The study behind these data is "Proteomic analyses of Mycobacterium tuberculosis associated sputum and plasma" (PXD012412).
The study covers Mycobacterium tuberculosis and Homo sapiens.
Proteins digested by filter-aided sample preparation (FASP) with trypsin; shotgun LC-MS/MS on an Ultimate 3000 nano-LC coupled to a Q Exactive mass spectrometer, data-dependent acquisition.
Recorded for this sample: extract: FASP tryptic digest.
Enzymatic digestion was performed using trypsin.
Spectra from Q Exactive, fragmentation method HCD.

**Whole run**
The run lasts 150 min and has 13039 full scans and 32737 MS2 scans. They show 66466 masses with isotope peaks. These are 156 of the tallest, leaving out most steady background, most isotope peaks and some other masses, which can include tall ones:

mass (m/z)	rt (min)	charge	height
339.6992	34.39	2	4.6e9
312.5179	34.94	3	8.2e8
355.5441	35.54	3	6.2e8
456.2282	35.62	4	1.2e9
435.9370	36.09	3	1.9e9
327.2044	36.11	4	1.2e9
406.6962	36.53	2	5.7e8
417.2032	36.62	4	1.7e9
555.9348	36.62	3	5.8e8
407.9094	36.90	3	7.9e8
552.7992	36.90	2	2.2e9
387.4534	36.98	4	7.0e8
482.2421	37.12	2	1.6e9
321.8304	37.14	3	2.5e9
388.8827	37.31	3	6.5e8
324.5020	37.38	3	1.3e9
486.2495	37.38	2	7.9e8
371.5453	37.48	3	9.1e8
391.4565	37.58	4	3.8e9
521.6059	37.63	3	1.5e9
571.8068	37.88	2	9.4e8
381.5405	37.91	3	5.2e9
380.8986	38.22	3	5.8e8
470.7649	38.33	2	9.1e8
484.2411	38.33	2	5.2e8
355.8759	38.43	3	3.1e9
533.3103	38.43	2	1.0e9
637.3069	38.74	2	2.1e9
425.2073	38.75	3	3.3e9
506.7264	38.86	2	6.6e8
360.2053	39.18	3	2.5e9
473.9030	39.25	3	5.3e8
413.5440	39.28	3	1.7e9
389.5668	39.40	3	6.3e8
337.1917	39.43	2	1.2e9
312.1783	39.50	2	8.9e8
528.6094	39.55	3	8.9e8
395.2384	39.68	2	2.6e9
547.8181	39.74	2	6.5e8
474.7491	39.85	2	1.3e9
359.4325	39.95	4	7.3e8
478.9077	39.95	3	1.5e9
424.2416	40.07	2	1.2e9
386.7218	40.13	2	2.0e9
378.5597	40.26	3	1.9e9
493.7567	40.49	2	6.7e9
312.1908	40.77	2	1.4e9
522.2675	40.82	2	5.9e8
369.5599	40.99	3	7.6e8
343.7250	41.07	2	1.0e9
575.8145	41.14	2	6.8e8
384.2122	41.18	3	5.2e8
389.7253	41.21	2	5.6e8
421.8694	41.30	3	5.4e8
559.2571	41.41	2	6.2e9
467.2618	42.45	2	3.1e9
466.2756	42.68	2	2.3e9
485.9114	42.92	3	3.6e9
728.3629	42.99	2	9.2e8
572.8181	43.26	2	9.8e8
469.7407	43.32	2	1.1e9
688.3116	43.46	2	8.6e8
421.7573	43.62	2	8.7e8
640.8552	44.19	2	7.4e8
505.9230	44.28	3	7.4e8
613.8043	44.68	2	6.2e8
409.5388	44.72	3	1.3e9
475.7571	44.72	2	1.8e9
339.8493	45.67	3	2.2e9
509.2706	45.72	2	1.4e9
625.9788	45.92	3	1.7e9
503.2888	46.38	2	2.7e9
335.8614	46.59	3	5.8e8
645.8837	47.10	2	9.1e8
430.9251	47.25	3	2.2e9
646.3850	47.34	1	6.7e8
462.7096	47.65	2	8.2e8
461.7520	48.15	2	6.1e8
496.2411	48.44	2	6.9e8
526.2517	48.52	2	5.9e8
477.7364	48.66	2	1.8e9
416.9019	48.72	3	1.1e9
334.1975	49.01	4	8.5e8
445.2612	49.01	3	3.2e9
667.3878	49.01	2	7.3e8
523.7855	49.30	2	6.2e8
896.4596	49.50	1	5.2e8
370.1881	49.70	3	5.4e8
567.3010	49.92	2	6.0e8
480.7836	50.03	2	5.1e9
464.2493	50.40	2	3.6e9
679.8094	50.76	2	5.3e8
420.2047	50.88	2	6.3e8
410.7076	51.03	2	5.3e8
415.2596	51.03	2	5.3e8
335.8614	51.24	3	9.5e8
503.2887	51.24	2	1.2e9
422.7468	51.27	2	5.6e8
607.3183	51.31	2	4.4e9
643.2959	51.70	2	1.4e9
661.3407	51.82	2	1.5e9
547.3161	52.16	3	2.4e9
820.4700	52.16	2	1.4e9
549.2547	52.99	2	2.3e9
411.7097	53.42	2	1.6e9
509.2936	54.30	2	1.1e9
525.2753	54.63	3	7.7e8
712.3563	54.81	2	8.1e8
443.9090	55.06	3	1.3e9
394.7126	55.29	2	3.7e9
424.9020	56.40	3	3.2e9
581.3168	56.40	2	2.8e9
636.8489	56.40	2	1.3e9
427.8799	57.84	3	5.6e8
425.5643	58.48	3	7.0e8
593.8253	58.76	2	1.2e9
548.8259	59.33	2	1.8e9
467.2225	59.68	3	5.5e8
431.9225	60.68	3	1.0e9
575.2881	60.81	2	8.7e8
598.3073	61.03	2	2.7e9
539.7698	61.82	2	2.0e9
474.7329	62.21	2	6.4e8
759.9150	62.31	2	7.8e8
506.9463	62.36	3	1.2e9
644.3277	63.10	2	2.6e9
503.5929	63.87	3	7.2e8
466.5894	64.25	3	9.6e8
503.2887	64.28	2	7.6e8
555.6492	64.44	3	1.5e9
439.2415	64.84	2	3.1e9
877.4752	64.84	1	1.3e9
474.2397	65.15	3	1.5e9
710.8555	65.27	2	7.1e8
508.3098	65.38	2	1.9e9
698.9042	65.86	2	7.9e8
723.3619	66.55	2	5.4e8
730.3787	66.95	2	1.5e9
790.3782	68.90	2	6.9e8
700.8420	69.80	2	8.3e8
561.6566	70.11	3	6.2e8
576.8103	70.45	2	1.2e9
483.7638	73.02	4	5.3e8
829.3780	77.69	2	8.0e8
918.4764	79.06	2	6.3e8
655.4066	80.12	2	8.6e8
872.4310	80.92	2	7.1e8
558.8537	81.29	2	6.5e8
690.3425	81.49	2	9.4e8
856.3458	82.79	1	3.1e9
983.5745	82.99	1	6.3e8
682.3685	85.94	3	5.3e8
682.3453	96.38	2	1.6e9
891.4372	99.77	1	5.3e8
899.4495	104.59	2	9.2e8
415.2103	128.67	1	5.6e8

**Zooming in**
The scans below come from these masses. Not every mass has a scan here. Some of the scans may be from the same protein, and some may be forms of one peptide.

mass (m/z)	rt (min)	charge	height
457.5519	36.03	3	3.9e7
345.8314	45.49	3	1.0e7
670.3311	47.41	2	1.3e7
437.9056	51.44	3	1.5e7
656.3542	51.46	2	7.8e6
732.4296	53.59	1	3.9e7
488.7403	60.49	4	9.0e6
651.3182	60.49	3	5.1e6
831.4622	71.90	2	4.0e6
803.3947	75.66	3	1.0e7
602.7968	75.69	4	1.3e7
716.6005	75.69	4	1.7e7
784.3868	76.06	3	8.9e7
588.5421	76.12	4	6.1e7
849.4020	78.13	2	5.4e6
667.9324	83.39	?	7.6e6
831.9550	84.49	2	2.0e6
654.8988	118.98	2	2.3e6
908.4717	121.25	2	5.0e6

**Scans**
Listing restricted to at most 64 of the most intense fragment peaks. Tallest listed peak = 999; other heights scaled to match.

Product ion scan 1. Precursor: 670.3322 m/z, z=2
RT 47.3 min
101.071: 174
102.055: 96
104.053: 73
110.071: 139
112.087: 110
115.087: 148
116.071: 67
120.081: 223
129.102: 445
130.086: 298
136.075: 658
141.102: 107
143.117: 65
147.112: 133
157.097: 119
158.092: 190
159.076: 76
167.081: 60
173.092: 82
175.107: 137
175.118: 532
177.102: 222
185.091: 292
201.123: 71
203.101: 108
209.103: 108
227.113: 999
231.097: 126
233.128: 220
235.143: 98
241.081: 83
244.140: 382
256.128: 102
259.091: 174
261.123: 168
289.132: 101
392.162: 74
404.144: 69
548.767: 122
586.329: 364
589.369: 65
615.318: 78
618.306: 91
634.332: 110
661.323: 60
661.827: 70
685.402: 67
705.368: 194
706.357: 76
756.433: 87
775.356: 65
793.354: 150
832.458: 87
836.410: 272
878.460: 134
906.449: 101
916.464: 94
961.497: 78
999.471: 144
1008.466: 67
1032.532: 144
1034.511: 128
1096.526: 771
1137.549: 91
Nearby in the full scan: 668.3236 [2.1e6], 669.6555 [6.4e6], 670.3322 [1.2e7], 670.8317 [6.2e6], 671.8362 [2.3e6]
Best hit: SRPYMASLQMR
Probability correct: 99%
Fragment ions: 175.118 -> y1, 634.332 -> y5, 705.368 -> y6, 836.410 -> y7, 999.471 -> y8, 1096.526 -> y9, 548.767 -> y9(2+), 244.140 -> b2, 906.449 -> b8, 1034.511 -> b9, 158.092 -> y1-NH3, 289.132 -> y2-NH3, 618.306 -> y10-NH3(2+), 227.113 -> b2-NH3, 775.356 -> b7-H2O, 661.323 -> precursor-H2O(2+), 159.076 -> int AS, 201.123 -> int SL, 233.128 -> int PY-CO, 261.123 -> int PY, 392.162 -> int PYM, 101.071 -> Q immonium, 104.053 -> M immonium, 112.087 -> R-NH3 immonium, 136.075 -> Y immonium, 661.827 -> precursor-H2O(2+) iso1

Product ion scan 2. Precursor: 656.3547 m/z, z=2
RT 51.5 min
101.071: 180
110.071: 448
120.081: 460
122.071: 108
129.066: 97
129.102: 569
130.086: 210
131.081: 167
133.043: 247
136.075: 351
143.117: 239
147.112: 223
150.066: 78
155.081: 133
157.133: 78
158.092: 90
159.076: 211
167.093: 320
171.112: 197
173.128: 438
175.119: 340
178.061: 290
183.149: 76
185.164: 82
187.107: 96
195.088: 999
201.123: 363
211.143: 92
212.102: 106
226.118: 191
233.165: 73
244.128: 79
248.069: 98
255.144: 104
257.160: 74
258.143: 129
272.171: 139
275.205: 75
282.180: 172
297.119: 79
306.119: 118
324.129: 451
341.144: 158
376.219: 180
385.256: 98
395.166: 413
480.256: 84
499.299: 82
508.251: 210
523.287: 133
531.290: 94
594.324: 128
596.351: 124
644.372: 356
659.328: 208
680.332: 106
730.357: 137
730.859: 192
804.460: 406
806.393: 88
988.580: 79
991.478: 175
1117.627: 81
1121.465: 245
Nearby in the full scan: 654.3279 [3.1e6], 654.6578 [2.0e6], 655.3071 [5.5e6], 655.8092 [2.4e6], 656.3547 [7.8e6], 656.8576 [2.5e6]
Best hit: GHEALPLAFTQK
Probability correct: 99%
Fragment ions: 147.112 -> y1, 376.219 -> y3, 523.287 -> y4, 594.324 -> y5, 804.460 -> y7, 988.580 -> y9, 1117.627 -> y10, 195.088 -> b2, 324.129 -> b3, 395.166 -> b4, 508.251 -> b5, 129.102 -> y1-H2O, 130.086 -> y1-NH3, 257.160 -> y2-H2O, 258.143 -> y2-NH3, 306.119 -> b3-H2O, 167.093 -> a2, 480.256 -> a5, 282.180 -> int ALP, 101.071 -> Q immonium, 110.071 -> H immonium, 120.081 -> F immonium

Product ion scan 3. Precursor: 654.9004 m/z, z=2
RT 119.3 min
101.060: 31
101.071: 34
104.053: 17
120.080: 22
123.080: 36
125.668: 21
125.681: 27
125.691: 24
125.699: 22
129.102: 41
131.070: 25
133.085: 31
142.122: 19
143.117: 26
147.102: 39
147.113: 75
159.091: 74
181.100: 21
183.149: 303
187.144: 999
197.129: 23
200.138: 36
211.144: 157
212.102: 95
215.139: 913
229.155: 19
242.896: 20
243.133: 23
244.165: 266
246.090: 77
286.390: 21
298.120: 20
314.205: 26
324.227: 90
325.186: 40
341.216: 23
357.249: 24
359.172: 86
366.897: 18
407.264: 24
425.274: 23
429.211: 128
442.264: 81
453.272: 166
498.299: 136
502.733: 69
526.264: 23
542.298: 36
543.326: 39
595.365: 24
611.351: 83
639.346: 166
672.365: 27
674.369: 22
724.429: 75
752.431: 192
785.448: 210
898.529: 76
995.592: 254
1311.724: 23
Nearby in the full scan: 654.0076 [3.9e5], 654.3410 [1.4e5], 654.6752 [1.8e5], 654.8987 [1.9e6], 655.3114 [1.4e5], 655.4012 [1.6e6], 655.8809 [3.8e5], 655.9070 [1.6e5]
Best hit: TLVPILEWLPK
Probability correct: 99%
Fragment ions: 147.113 -> y1, 244.165 -> y2, 357.249 -> y3, 543.326 -> y4, 672.365 -> y5, 785.448 -> y6, 898.529 -> y7, 995.592 -> y8, 498.299 -> y8(2+), 215.139 -> b2, 314.205 -> b3, 129.102 -> y1-H2O, 595.365 -> y10-H2O(2+), 197.129 -> b2-H2O, 187.144 -> a2, 183.149 -> int PI-CO, 211.144 -> int PI, 243.133 -> int LE, 324.227 -> int PIL, 429.211 -> int LEW, 453.272 -> int PILE, 526.264 -> int EWLP, 542.298 -> int ILEW, 639.346 -> int PILEW, 752.431 -> int PILEWL, 159.091 -> W immonium

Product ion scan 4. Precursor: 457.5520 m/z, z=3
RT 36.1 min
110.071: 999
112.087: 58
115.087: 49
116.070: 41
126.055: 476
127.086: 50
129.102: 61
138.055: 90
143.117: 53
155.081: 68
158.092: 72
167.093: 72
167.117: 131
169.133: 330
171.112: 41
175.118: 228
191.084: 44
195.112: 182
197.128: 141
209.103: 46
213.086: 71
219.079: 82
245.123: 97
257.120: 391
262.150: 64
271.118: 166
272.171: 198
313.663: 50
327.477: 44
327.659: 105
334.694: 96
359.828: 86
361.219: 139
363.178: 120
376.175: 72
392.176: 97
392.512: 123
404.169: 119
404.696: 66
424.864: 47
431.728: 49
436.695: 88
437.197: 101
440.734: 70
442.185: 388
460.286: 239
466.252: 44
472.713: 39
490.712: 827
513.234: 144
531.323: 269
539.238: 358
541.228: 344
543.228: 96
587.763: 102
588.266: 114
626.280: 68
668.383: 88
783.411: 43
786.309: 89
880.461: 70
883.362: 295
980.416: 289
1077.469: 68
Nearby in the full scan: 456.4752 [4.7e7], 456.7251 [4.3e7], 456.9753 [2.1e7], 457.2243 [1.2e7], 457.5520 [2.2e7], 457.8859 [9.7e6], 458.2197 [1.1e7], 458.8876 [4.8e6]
Best hit: VPPPPPC(+57.02)C(+57.02)H(+57.02)PR
Probability correct: 90%
Fragment ions: 175.118 -> y1, 272.171 -> y2, 466.252 -> y3, 626.280 -> y4, 786.309 -> y5, 883.362 -> y6, 442.185 -> y6(2+), 980.416 -> y7, 490.712 -> y7(2+), 1077.469 -> y8, 539.238 -> y8(2+), 359.828 -> y8(3+), 587.763 -> y9(2+), 392.176 -> y9(3+), 197.128 -> b2, 158.092 -> y1-NH3, 169.133 -> a2, 167.117 -> int PP-CO, 195.112 -> int PP, 110.071 -> H immonium, 112.087 -> R-NH3 immonium, 392.512 -> y9(3+) iso1, 588.266 -> y9(2+) iso1

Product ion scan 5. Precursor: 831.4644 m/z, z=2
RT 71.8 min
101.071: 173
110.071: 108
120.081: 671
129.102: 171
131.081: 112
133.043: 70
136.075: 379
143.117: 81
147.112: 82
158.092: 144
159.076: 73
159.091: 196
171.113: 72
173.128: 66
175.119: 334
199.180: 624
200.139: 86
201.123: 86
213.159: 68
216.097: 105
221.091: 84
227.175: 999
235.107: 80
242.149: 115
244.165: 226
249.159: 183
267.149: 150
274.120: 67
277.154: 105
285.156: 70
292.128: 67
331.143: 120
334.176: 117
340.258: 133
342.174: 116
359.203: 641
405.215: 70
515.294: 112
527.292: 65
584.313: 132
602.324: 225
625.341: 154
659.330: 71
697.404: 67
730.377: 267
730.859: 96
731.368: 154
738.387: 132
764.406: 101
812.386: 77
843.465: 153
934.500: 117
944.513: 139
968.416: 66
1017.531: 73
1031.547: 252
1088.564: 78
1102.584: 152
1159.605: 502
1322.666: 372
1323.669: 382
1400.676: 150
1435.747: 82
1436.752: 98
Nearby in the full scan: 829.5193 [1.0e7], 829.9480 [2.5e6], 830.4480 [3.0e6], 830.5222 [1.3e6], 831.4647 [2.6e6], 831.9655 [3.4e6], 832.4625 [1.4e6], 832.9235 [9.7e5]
Best hit: LLIYAASSLQSGVPSR
Probability correct: 99%
Fragment ions: 175.119 -> y1, 359.203 -> y3, 515.294 -> y5, 602.324 -> y6, 730.377 -> y7, 843.465 -> y8, 1017.531 -> y10, 1088.564 -> y11, 1159.605 -> y12, 1322.666 -> y13, 1435.747 -> y14, 227.175 -> b2, 340.258 -> b3, 158.092 -> y1-NH3, 342.174 -> y3-NH3, 584.313 -> y6-H2O, 199.180 -> a2, 131.081 -> int AS-CO, 159.076 -> int AS, 173.128 -> int SL-CO, 201.123 -> int SL, 216.097 -> int QS, 235.107 -> int YA, 242.149 -> int LQ, 249.159 -> int IY-CO, 277.154 -> int IY, 101.071 -> Q immonium, 136.075 -> Y immonium, 1323.669 -> y13 iso1, 1436.752 -> y14 iso1

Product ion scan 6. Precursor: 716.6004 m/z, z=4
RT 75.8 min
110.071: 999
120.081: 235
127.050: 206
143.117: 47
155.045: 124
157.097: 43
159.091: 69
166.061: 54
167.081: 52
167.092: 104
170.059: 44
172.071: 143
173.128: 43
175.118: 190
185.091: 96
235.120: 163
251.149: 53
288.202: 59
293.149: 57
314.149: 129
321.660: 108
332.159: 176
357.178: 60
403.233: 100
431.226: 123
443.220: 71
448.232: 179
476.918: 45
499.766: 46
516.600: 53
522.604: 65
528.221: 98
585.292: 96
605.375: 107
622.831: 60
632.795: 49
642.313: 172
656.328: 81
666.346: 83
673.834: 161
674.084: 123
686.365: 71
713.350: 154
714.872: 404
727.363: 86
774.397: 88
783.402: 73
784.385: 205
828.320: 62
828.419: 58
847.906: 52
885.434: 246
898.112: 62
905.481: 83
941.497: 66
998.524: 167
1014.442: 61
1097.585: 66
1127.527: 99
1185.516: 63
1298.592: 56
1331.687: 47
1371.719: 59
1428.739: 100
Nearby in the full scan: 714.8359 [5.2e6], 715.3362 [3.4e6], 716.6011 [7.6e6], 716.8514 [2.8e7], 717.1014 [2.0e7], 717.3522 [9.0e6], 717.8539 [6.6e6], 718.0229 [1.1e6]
Best hit: GNPGSHFC(+57.02)GGTLIHPSFVLTAAH(+57.02)C(+57.02)LR
Probability correct: 75%
Other possibilities: none of these (25%)
Fragment ions: 175.118 -> y1, 288.202 -> y2, 448.232 -> y3, 642.313 -> y4, 321.660 -> y4(2+), 713.350 -> y5, 357.178 -> y5(2+), 784.385 -> y6, 885.434 -> y7, 443.220 -> y7(2+), 998.524 -> y8, 499.766 -> y8(2+), 1097.585 -> y9, 622.831 -> y10(2+), 1331.687 -> y11, 666.346 -> y11(2+), 1428.739 -> y12, 714.872 -> y12(2+), 476.918 -> y12(3+), 783.402 -> y13(2+), 522.604 -> y13(3+), 898.112 -> y24(3+), 673.834 -> y24(4+), 172.071 -> b2, 1185.516 -> b12, 1298.592 -> b13, 774.397 -> y13-H2O(2+), 155.045 -> b2-NH3, 157.097 -> int PS-CO, 167.081 -> int PS-H2O, 185.091 -> int PS, 235.120 -> int HP, 251.149 -> int IH, 314.149 -> int PSF-H2O, 332.159 -> int PSF, 431.226 -> int PSFV, 110.071 -> H immonium, 120.081 -> F immonium, 674.084 -> y24(4+) iso1

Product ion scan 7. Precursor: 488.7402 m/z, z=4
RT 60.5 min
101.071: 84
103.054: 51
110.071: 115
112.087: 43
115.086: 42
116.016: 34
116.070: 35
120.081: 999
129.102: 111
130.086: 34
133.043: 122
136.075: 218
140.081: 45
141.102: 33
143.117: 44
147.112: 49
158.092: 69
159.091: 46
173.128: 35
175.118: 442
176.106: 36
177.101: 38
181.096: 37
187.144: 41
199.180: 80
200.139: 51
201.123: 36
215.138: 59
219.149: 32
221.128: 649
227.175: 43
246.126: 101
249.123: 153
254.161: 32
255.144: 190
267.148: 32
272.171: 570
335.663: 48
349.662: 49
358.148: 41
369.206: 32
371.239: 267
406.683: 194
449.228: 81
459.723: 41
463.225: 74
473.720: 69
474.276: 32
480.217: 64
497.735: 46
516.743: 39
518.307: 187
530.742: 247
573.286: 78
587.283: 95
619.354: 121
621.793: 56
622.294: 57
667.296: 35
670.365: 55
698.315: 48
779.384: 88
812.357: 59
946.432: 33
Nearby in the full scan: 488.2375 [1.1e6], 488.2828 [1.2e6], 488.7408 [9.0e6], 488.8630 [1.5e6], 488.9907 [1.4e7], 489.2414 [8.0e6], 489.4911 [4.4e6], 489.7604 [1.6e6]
Best hit: TFFC(+57.02)RPHNIC(+57.02)TFVPR
Probability correct: 99%
Fragment ions: 175.118 -> y1, 272.171 -> y2, 371.239 -> y3, 518.307 -> y4, 619.354 -> y5, 779.384 -> y6, 249.123 -> b2, 946.432 -> b7, 473.720 -> b7(2+), 530.742 -> b8(2+), 587.283 -> b9(2+), 667.296 -> b10(2+), 158.092 -> y1-NH3, 254.161 -> y2-H2O, 255.144 -> y2-NH3, 221.128 -> a2, 110.071 -> H immonium, 112.087 -> R-NH3 immonium, 120.081 -> F immonium, 133.043 -> C(cam) immonium

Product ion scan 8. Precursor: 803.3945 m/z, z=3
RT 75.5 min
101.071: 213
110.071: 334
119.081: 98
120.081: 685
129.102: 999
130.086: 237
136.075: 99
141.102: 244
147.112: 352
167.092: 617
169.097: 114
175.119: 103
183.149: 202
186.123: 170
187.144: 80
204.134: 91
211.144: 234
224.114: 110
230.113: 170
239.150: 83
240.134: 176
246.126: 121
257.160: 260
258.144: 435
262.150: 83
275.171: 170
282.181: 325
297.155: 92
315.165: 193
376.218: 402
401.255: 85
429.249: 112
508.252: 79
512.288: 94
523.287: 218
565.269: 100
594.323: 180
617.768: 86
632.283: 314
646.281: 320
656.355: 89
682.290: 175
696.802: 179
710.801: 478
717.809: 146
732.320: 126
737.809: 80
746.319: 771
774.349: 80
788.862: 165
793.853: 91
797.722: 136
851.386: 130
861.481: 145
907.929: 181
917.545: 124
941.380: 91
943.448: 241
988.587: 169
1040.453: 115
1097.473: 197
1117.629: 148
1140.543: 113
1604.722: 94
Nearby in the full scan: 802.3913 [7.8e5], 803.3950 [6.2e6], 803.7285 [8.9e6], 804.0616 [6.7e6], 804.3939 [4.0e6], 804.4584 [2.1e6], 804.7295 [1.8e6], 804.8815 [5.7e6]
Compared with scan 2, this peptide measures about 1096.47 Da heavier. The peaks in common include scan 2's y1, y3, y4, y5, y9 and y10. Moved by the same mass: that scan's b5 to 1604.722 (b14 here).
Best hit: KGETFSC(+57.02)MVGH(+57.02)EALPLAFTQK
Probability correct: 90%
Fragment ions: 147.112 -> y1, 275.171 -> y2, 376.218 -> y3, 523.287 -> y4, 262.150 -> y4(2+), 594.323 -> y5, 917.545 -> y8, 988.587 -> y9, 1117.629 -> y10, 656.355 -> y11(2+), 1140.543 -> y20(2+), 186.123 -> b2, 315.165 -> b3, 941.380 -> b8, 1040.453 -> b9, 1097.473 -> b10, 646.281 -> b11(2+), 710.801 -> b12(2+), 746.319 -> b13(2+), 1604.722 -> b14, 851.386 -> b15(2+), 907.929 -> b16(2+), 943.448 -> b17(2+), 129.102 -> y1-H2O, 130.086 -> y1-NH3, 257.160 -> y2-H2O, 258.144 -> y2-NH3, 169.097 -> b2-NH3, 297.155 -> b3-H2O, 737.809 -> b13-NH3(2+), 793.853 -> b14-H2O(2+), 797.722 -> precursor-NH3(3+), 183.149 -> int LP-CO, 211.144 -> int LP, 230.113 -> int TQ, 282.181 -> int ALP, 429.249 -> int PLAF, 508.252 -> int H(+57.02)EAL, 101.071 -> Q immonium, 110.071 -> H immonium, 120.081 -> F immonium

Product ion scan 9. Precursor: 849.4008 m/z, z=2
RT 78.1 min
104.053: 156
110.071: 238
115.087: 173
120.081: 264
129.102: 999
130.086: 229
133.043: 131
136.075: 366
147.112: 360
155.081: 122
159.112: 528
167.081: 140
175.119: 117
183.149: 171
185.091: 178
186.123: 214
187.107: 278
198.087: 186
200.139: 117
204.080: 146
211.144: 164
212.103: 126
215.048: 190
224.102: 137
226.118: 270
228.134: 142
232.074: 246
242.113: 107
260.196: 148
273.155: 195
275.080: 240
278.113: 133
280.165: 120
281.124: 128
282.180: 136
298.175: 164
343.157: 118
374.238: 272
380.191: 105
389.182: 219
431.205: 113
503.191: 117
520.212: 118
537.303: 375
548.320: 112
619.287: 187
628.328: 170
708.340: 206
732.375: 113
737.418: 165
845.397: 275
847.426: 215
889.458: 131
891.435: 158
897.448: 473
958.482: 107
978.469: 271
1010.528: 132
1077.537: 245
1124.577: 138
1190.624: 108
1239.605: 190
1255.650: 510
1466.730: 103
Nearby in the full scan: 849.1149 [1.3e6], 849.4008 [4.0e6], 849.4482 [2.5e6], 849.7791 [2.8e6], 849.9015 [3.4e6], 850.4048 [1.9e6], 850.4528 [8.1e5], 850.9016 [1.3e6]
Best hit: AC(+57.02)GGLDNIC(+57.02)SIYNLK
Probability correct: 99%
Fragment ions: 147.112 -> y1, 260.196 -> y2, 374.238 -> y3, 537.303 -> y4, 737.418 -> y6, 897.448 -> y7, 1010.528 -> y8, 1124.577 -> y9, 1239.605 -> y10, 1466.730 -> y13, 232.074 -> b2, 129.102 -> y1-H2O, 130.086 -> y1-NH3, 204.080 -> a2, 228.134 -> int GGL, 275.080 -> int C(+57.02)GG, 503.191 -> int DNIC(+57.02), 133.043 -> C(cam) immonium, 136.075 -> Y immonium

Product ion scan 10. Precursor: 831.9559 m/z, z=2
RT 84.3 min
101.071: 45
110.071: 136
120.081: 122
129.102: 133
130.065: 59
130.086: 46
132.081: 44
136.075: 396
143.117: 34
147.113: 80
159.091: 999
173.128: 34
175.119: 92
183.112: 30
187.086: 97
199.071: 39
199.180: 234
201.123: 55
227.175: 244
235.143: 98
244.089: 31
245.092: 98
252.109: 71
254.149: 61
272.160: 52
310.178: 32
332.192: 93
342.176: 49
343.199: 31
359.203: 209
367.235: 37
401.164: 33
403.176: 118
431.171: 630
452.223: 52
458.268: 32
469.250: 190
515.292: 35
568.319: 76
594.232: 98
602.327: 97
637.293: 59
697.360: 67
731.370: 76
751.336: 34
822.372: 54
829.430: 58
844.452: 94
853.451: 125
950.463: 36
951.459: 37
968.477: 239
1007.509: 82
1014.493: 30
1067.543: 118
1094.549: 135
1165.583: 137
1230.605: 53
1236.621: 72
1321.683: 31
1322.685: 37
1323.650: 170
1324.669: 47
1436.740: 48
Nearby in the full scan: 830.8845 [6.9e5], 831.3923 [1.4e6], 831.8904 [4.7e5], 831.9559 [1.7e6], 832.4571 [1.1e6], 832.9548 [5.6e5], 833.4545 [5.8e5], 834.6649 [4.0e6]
Against scan 5, this peptide measures about 0.98 Da heavier. The peaks in common include scan 5's b2, y1, y3, y5 and y6. Moved by the same mass: that scan's y7 to 731.370, y8 to 844.452, y13 to 1323.650, y14 to 1436.740.
Best hit: LLIYAASSLQ(+0.98)SGVPSR
Probability correct: 99%
Fragment ions: 175.119 -> y1, 359.203 -> y3, 458.268 -> y4, 515.292 -> y5, 602.327 -> y6, 731.370 -> y7, 844.452 -> y8, 1323.650 -> y13, 1436.740 -> y14, 227.175 -> b2, 342.176 -> y3-NH3, 199.180 -> a2, 254.149 -> int GVP, 136.075 -> Y immonium

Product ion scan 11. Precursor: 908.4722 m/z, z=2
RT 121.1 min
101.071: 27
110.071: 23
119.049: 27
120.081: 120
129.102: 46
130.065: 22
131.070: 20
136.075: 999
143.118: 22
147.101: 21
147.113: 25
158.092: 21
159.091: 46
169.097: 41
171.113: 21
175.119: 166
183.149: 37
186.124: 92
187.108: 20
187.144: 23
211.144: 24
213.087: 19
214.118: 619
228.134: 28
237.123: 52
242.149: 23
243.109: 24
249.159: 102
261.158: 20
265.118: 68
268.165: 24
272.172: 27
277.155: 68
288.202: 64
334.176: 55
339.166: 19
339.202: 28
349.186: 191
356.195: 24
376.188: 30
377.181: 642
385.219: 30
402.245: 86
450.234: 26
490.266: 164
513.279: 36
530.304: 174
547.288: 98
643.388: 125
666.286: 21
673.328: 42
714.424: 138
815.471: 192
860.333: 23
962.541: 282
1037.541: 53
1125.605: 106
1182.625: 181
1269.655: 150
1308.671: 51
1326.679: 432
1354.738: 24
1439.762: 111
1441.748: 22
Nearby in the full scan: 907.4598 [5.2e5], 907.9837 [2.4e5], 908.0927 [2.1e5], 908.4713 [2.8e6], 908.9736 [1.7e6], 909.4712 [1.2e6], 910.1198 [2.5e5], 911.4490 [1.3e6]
Best hit: (+43.01)-VSFLGAQLPPEVAAM(+15.99)AR
Probability correct: 35%
Other possibilities: none of these (65%)
Fragment ions: 175.119 -> y1, 1269.655 -> y12, 1326.679 -> y13, 1439.762 -> y14, 377.181 -> b3, 490.266 -> b4, 547.288 -> b5, 1182.625 -> b11, 158.092 -> y1-NH3, 1308.671 -> y13-H2O, 349.186 -> a3, 242.149 -> int LGA, 339.202 -> int QLP, 101.071 -> Q immonium, 120.081 -> F immonium

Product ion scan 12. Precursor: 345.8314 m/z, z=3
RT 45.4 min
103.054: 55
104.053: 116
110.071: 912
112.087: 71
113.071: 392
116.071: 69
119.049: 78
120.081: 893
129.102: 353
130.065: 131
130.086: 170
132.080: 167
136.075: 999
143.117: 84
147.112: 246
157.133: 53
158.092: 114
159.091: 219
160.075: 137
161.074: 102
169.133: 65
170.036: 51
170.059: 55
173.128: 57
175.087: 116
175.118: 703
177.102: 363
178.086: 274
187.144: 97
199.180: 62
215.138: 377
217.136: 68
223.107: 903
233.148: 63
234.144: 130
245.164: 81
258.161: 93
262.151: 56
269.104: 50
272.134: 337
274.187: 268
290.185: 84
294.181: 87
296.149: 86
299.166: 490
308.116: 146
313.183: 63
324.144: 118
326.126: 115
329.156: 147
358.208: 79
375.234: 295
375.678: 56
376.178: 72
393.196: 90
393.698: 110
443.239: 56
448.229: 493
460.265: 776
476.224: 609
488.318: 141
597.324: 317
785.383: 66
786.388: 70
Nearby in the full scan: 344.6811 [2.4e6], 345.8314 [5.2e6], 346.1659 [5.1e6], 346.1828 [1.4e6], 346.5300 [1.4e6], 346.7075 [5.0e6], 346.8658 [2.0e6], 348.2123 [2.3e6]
Best hit: SYGMHWVR
Probability correct: 99%
Fragment ions: 175.118 -> y1, 274.187 -> y2, 460.265 -> y3, 597.324 -> y4, 299.166 -> y4(2+), 785.383 -> y6, 393.196 -> y6(2+), 158.092 -> y1-NH3, 443.239 -> y3-NH3, 223.107 -> a2, 269.104 -> int MH, 296.149 -> int HW-CO, 324.144 -> int HW, 326.126 -> int GMH, 104.053 -> M immonium, 110.071 -> H immonium, 112.087 -> R-NH3 immonium, 136.075 -> Y immonium, 159.091 -> W immonium

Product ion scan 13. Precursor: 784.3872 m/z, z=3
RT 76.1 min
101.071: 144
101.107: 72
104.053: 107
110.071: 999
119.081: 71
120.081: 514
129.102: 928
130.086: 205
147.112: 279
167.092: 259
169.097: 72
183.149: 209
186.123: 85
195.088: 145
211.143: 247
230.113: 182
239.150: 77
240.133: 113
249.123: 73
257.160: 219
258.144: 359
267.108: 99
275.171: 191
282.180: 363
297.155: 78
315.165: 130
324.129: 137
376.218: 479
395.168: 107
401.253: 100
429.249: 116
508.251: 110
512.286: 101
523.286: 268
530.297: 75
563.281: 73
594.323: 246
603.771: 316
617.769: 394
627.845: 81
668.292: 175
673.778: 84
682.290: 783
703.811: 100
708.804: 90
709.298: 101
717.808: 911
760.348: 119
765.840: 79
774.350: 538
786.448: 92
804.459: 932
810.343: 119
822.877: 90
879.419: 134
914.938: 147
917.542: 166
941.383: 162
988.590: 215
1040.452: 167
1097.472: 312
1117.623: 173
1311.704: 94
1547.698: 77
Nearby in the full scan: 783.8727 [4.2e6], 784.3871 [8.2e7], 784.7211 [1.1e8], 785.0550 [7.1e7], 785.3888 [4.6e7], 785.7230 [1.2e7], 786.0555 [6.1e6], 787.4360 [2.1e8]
Compared with scan 8, the neutral mass is about 57.02 Da lighter. Shared peaks include scan 8's b10, y1, y2, y3, y4, y5, y8 and y10. Shifted by that mass, divided by the ion's charge: that scan's b11(2+) to 617.769, b12(2+) to 682.290, b13(2+) to 717.808, b14 to 1547.698, b15(2+) to 822.877.
Best hit: KGETFSC(+57.02)MVGHEALPLAFTQK
Probability correct: 99%
Fragment ions: 147.112 -> y1, 275.171 -> y2, 376.218 -> y3, 523.286 -> y4, 594.323 -> y5, 804.459 -> y7, 917.542 -> y8, 1117.623 -> y10, 627.845 -> y11(2+), 1311.704 -> y12, 186.123 -> b2, 315.165 -> b3, 563.281 -> b5, 810.343 -> b7, 941.383 -> b8, 1040.452 -> b9, 1097.472 -> b10, 617.769 -> b11(2+), 682.290 -> b12(2+), 717.808 -> b13(2+), 1547.698 -> b14, 774.350 -> b14(2+), 822.877 -> b15(2+), 879.419 -> b16(2+), 914.938 -> b17(2+), 129.102 -> y1-H2O, 130.086 -> y1-NH3, 257.160 -> y2-H2O, 258.144 -> y2-NH3, 786.448 -> y7-H2O, 169.097 -> b2-NH3, 297.155 -> b3-H2O, 673.778 -> b12-NH3(2+), 708.804 -> b13-H2O(2+), 709.298 -> b13-NH3(2+), 765.840 -> b14-NH3(2+), 101.107 -> a1, 167.092 -> int GH-CO, 183.149 -> int LP-CO, 195.088 -> int GH, 211.143 -> int LP, 230.113 -> int TQ, 249.123 -> int TF, 267.108 -> int HE, 282.180 -> int ALP, 324.129 -> int GHE, 395.168 -> int GHEA, 429.249 -> int PLAF, 530.297 -> int PLAFT, 101.071 -> Q immonium, 104.053 -> M immonium, 110.071 -> H immonium, 120.081 -> F immonium

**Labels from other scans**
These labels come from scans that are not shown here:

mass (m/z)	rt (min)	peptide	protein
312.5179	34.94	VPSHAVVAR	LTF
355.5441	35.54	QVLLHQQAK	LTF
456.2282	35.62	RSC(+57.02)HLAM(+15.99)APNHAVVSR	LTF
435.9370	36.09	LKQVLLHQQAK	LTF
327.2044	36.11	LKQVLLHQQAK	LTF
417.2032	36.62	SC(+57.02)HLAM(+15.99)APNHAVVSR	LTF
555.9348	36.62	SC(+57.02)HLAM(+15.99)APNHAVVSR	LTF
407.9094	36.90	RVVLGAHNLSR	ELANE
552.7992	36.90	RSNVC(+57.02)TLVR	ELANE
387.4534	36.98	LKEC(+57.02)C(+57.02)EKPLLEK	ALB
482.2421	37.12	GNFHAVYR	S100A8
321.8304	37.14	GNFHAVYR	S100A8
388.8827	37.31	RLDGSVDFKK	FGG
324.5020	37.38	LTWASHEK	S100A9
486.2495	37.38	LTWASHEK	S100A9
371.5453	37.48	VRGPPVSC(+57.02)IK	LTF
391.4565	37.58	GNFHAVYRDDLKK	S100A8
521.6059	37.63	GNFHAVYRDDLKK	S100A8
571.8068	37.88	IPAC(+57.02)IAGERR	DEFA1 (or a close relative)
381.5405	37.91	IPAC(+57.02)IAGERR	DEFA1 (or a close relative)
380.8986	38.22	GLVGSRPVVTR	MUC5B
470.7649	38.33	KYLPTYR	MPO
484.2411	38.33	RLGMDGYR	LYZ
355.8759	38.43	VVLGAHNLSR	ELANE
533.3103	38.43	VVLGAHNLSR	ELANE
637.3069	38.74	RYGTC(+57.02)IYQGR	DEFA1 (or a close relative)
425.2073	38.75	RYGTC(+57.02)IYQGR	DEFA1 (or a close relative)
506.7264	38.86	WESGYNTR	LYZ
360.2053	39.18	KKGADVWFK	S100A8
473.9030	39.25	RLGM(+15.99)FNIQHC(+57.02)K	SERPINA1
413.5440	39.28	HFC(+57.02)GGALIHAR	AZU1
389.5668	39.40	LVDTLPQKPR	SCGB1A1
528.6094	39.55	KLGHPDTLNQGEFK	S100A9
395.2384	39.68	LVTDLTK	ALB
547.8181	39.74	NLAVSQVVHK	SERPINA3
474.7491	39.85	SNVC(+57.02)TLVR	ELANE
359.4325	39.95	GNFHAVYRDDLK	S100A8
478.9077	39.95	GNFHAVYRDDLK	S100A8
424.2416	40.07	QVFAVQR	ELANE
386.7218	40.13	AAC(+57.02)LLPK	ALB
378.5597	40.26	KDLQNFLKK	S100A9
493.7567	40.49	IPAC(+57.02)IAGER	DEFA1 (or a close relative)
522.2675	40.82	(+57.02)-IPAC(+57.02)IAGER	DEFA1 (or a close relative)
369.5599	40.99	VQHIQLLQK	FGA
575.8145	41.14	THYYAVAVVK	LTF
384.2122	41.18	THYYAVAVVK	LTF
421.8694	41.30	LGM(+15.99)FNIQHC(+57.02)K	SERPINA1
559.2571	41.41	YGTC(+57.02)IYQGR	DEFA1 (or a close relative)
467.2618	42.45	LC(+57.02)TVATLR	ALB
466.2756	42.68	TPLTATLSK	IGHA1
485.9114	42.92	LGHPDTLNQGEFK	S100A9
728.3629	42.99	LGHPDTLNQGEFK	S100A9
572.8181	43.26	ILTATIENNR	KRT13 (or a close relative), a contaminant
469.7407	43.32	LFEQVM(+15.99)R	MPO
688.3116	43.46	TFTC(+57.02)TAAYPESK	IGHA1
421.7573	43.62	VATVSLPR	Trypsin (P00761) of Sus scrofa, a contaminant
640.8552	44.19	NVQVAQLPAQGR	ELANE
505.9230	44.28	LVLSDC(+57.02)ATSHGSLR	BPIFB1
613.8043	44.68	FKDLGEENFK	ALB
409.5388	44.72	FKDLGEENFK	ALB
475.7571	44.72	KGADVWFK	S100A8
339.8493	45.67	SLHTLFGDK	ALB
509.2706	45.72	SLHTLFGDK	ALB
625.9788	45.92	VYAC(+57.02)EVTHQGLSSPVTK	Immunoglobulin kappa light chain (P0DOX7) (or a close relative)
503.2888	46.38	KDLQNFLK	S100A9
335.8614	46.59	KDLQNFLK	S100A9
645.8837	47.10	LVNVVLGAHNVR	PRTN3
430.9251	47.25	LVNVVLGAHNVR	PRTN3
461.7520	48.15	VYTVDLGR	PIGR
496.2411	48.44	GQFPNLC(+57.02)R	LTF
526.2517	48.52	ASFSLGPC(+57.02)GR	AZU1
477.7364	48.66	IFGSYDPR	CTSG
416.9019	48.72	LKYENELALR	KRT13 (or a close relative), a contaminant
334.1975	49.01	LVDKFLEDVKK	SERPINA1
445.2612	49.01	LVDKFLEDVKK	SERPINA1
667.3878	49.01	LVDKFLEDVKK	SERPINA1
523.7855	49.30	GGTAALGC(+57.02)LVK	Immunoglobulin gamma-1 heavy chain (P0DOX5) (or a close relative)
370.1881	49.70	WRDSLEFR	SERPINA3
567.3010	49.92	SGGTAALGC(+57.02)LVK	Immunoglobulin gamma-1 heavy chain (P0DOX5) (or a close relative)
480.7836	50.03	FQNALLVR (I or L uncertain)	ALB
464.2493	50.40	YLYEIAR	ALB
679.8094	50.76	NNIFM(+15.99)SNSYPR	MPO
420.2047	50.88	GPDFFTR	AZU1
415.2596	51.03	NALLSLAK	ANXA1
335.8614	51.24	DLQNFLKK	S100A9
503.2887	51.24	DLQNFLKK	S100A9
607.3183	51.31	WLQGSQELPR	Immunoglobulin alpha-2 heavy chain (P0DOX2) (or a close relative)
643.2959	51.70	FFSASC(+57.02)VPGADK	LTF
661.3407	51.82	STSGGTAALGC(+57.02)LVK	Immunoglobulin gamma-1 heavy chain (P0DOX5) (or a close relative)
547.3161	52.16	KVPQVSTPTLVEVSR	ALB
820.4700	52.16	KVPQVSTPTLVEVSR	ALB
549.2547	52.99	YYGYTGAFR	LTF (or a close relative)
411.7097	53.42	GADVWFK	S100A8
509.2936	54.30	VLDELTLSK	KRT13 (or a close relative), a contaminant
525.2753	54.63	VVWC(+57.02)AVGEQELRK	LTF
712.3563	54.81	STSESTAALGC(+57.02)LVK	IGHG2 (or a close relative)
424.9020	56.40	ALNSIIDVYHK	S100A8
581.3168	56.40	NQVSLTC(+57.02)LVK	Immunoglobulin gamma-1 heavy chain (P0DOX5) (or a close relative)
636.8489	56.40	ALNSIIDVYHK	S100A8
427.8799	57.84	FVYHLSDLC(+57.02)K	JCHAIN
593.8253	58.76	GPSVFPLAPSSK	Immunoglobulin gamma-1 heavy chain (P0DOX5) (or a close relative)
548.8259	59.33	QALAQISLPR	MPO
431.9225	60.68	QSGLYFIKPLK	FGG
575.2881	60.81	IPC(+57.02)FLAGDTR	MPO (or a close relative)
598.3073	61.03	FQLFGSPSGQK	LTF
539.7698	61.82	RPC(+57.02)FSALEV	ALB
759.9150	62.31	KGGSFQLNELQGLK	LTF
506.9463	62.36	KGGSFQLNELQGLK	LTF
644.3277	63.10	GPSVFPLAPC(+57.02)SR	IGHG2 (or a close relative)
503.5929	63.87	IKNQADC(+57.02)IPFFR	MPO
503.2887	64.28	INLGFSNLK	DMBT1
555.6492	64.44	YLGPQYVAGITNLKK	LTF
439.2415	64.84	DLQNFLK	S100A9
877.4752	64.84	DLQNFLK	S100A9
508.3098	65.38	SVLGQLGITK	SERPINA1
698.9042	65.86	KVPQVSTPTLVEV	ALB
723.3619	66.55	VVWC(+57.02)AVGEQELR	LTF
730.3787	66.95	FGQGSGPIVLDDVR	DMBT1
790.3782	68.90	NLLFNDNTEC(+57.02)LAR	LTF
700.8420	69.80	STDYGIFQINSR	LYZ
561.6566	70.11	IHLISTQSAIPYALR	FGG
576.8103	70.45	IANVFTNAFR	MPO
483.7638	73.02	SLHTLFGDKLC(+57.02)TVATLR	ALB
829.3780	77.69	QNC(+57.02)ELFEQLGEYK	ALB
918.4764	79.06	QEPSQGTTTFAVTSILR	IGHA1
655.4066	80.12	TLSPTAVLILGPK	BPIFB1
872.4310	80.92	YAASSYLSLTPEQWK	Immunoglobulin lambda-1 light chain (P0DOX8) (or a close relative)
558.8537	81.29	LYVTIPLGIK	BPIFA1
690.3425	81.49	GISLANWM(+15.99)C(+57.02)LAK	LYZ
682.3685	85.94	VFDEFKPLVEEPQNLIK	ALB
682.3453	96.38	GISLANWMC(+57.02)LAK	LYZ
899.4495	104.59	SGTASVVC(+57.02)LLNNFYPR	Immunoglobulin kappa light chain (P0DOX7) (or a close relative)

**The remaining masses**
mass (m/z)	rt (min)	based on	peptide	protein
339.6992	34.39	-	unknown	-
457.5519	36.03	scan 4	VPPPPPC(+57.02)C(+57.02)H(+57.02)PR	Immunoglobulin alpha-2 heavy chain (P0DOX2) (or a close relative)
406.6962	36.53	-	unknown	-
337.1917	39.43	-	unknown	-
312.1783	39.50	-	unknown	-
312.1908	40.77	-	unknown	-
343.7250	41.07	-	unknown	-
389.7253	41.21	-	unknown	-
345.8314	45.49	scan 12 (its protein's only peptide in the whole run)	SYGMHWVR	IGHV3-33 (or a close relative) (rests on one peptide)
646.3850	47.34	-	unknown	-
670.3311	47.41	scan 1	SRPYMASLQMR	PRTN3
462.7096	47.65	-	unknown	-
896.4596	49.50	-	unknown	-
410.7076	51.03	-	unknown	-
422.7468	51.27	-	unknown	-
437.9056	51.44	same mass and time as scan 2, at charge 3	GHEALPLAFTQK	Immunoglobulin alpha-2 heavy chain (P0DOX2) (or a close relative)
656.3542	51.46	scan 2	GHEALPLAFTQK	Immunoglobulin alpha-2 heavy chain (P0DOX2) (or a close relative)
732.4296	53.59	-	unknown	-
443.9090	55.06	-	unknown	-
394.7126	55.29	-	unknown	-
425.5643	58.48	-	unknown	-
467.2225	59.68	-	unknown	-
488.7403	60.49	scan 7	TFFC(+57.02)RPHNIC(+57.02)TFVPR	PRTN3
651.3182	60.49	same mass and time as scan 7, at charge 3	TFFC(+57.02)RPHNIC(+57.02)TFVPR	PRTN3
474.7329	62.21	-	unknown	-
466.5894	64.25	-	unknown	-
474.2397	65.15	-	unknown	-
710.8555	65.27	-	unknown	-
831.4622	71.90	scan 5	LLIYAASSLQSGVPSR	IGKV1D-12 (or a close relative)
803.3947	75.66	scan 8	KGETFSC(+57.02)MVGH(+57.02)EALPLAFTQK	Immunoglobulin alpha-2 heavy chain (P0DOX2) (or a close relative)
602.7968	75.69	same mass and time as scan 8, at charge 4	KGETFSC(+57.02)MVGH(+57.02)EALPLAFTQK	Immunoglobulin alpha-2 heavy chain (P0DOX2) (or a close relative)
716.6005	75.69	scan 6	GNPGSHFC(+57.02)GGTLIHPSFVLTAAH(+57.02)C(+57.02)LR (uncertain)	PRTN3, if the peptide is right
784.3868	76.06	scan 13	KGETFSC(+57.02)MVGHEALPLAFTQK	Immunoglobulin alpha-2 heavy chain (P0DOX2) (or a close relative)
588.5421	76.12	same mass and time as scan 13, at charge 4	KGETFSC(+57.02)MVGHEALPLAFTQK	Immunoglobulin alpha-2 heavy chain (P0DOX2) (or a close relative)
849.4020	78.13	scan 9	AC(+57.02)GGLDNIC(+57.02)SIYNLK	GNB4 (or a close relative)
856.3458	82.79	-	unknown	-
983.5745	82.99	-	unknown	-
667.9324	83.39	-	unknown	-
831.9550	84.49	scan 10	LLIYAASSLQ(+0.98)SGVPSR	IGKV1D-12 (or a close relative)
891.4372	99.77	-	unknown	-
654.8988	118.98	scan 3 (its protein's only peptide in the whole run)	TLVPILEWLPK	SLC26A4 (rests on one peptide)
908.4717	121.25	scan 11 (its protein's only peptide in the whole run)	(+43.01)-VSFLGAQLPPEVAAM(+15.99)AR (only a guess)	COMMD5, if the peptide is right (rests on one peptide)
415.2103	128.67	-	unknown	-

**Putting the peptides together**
- Scans 1 and 7: 2 peptides of Myeloblastin (PRTN3, P24158). These scans cover residues 38-48 and 179-193 of its 256 residues. Scan 6 may belong here too.
- Scans 2, 4, 8 and 13: 3 peptides of Immunoglobulin alpha-2 heavy chain (P0DOX2). These scans cover residues 218-228 and 409-429 of its 455 residues. Each could also come from a close relative.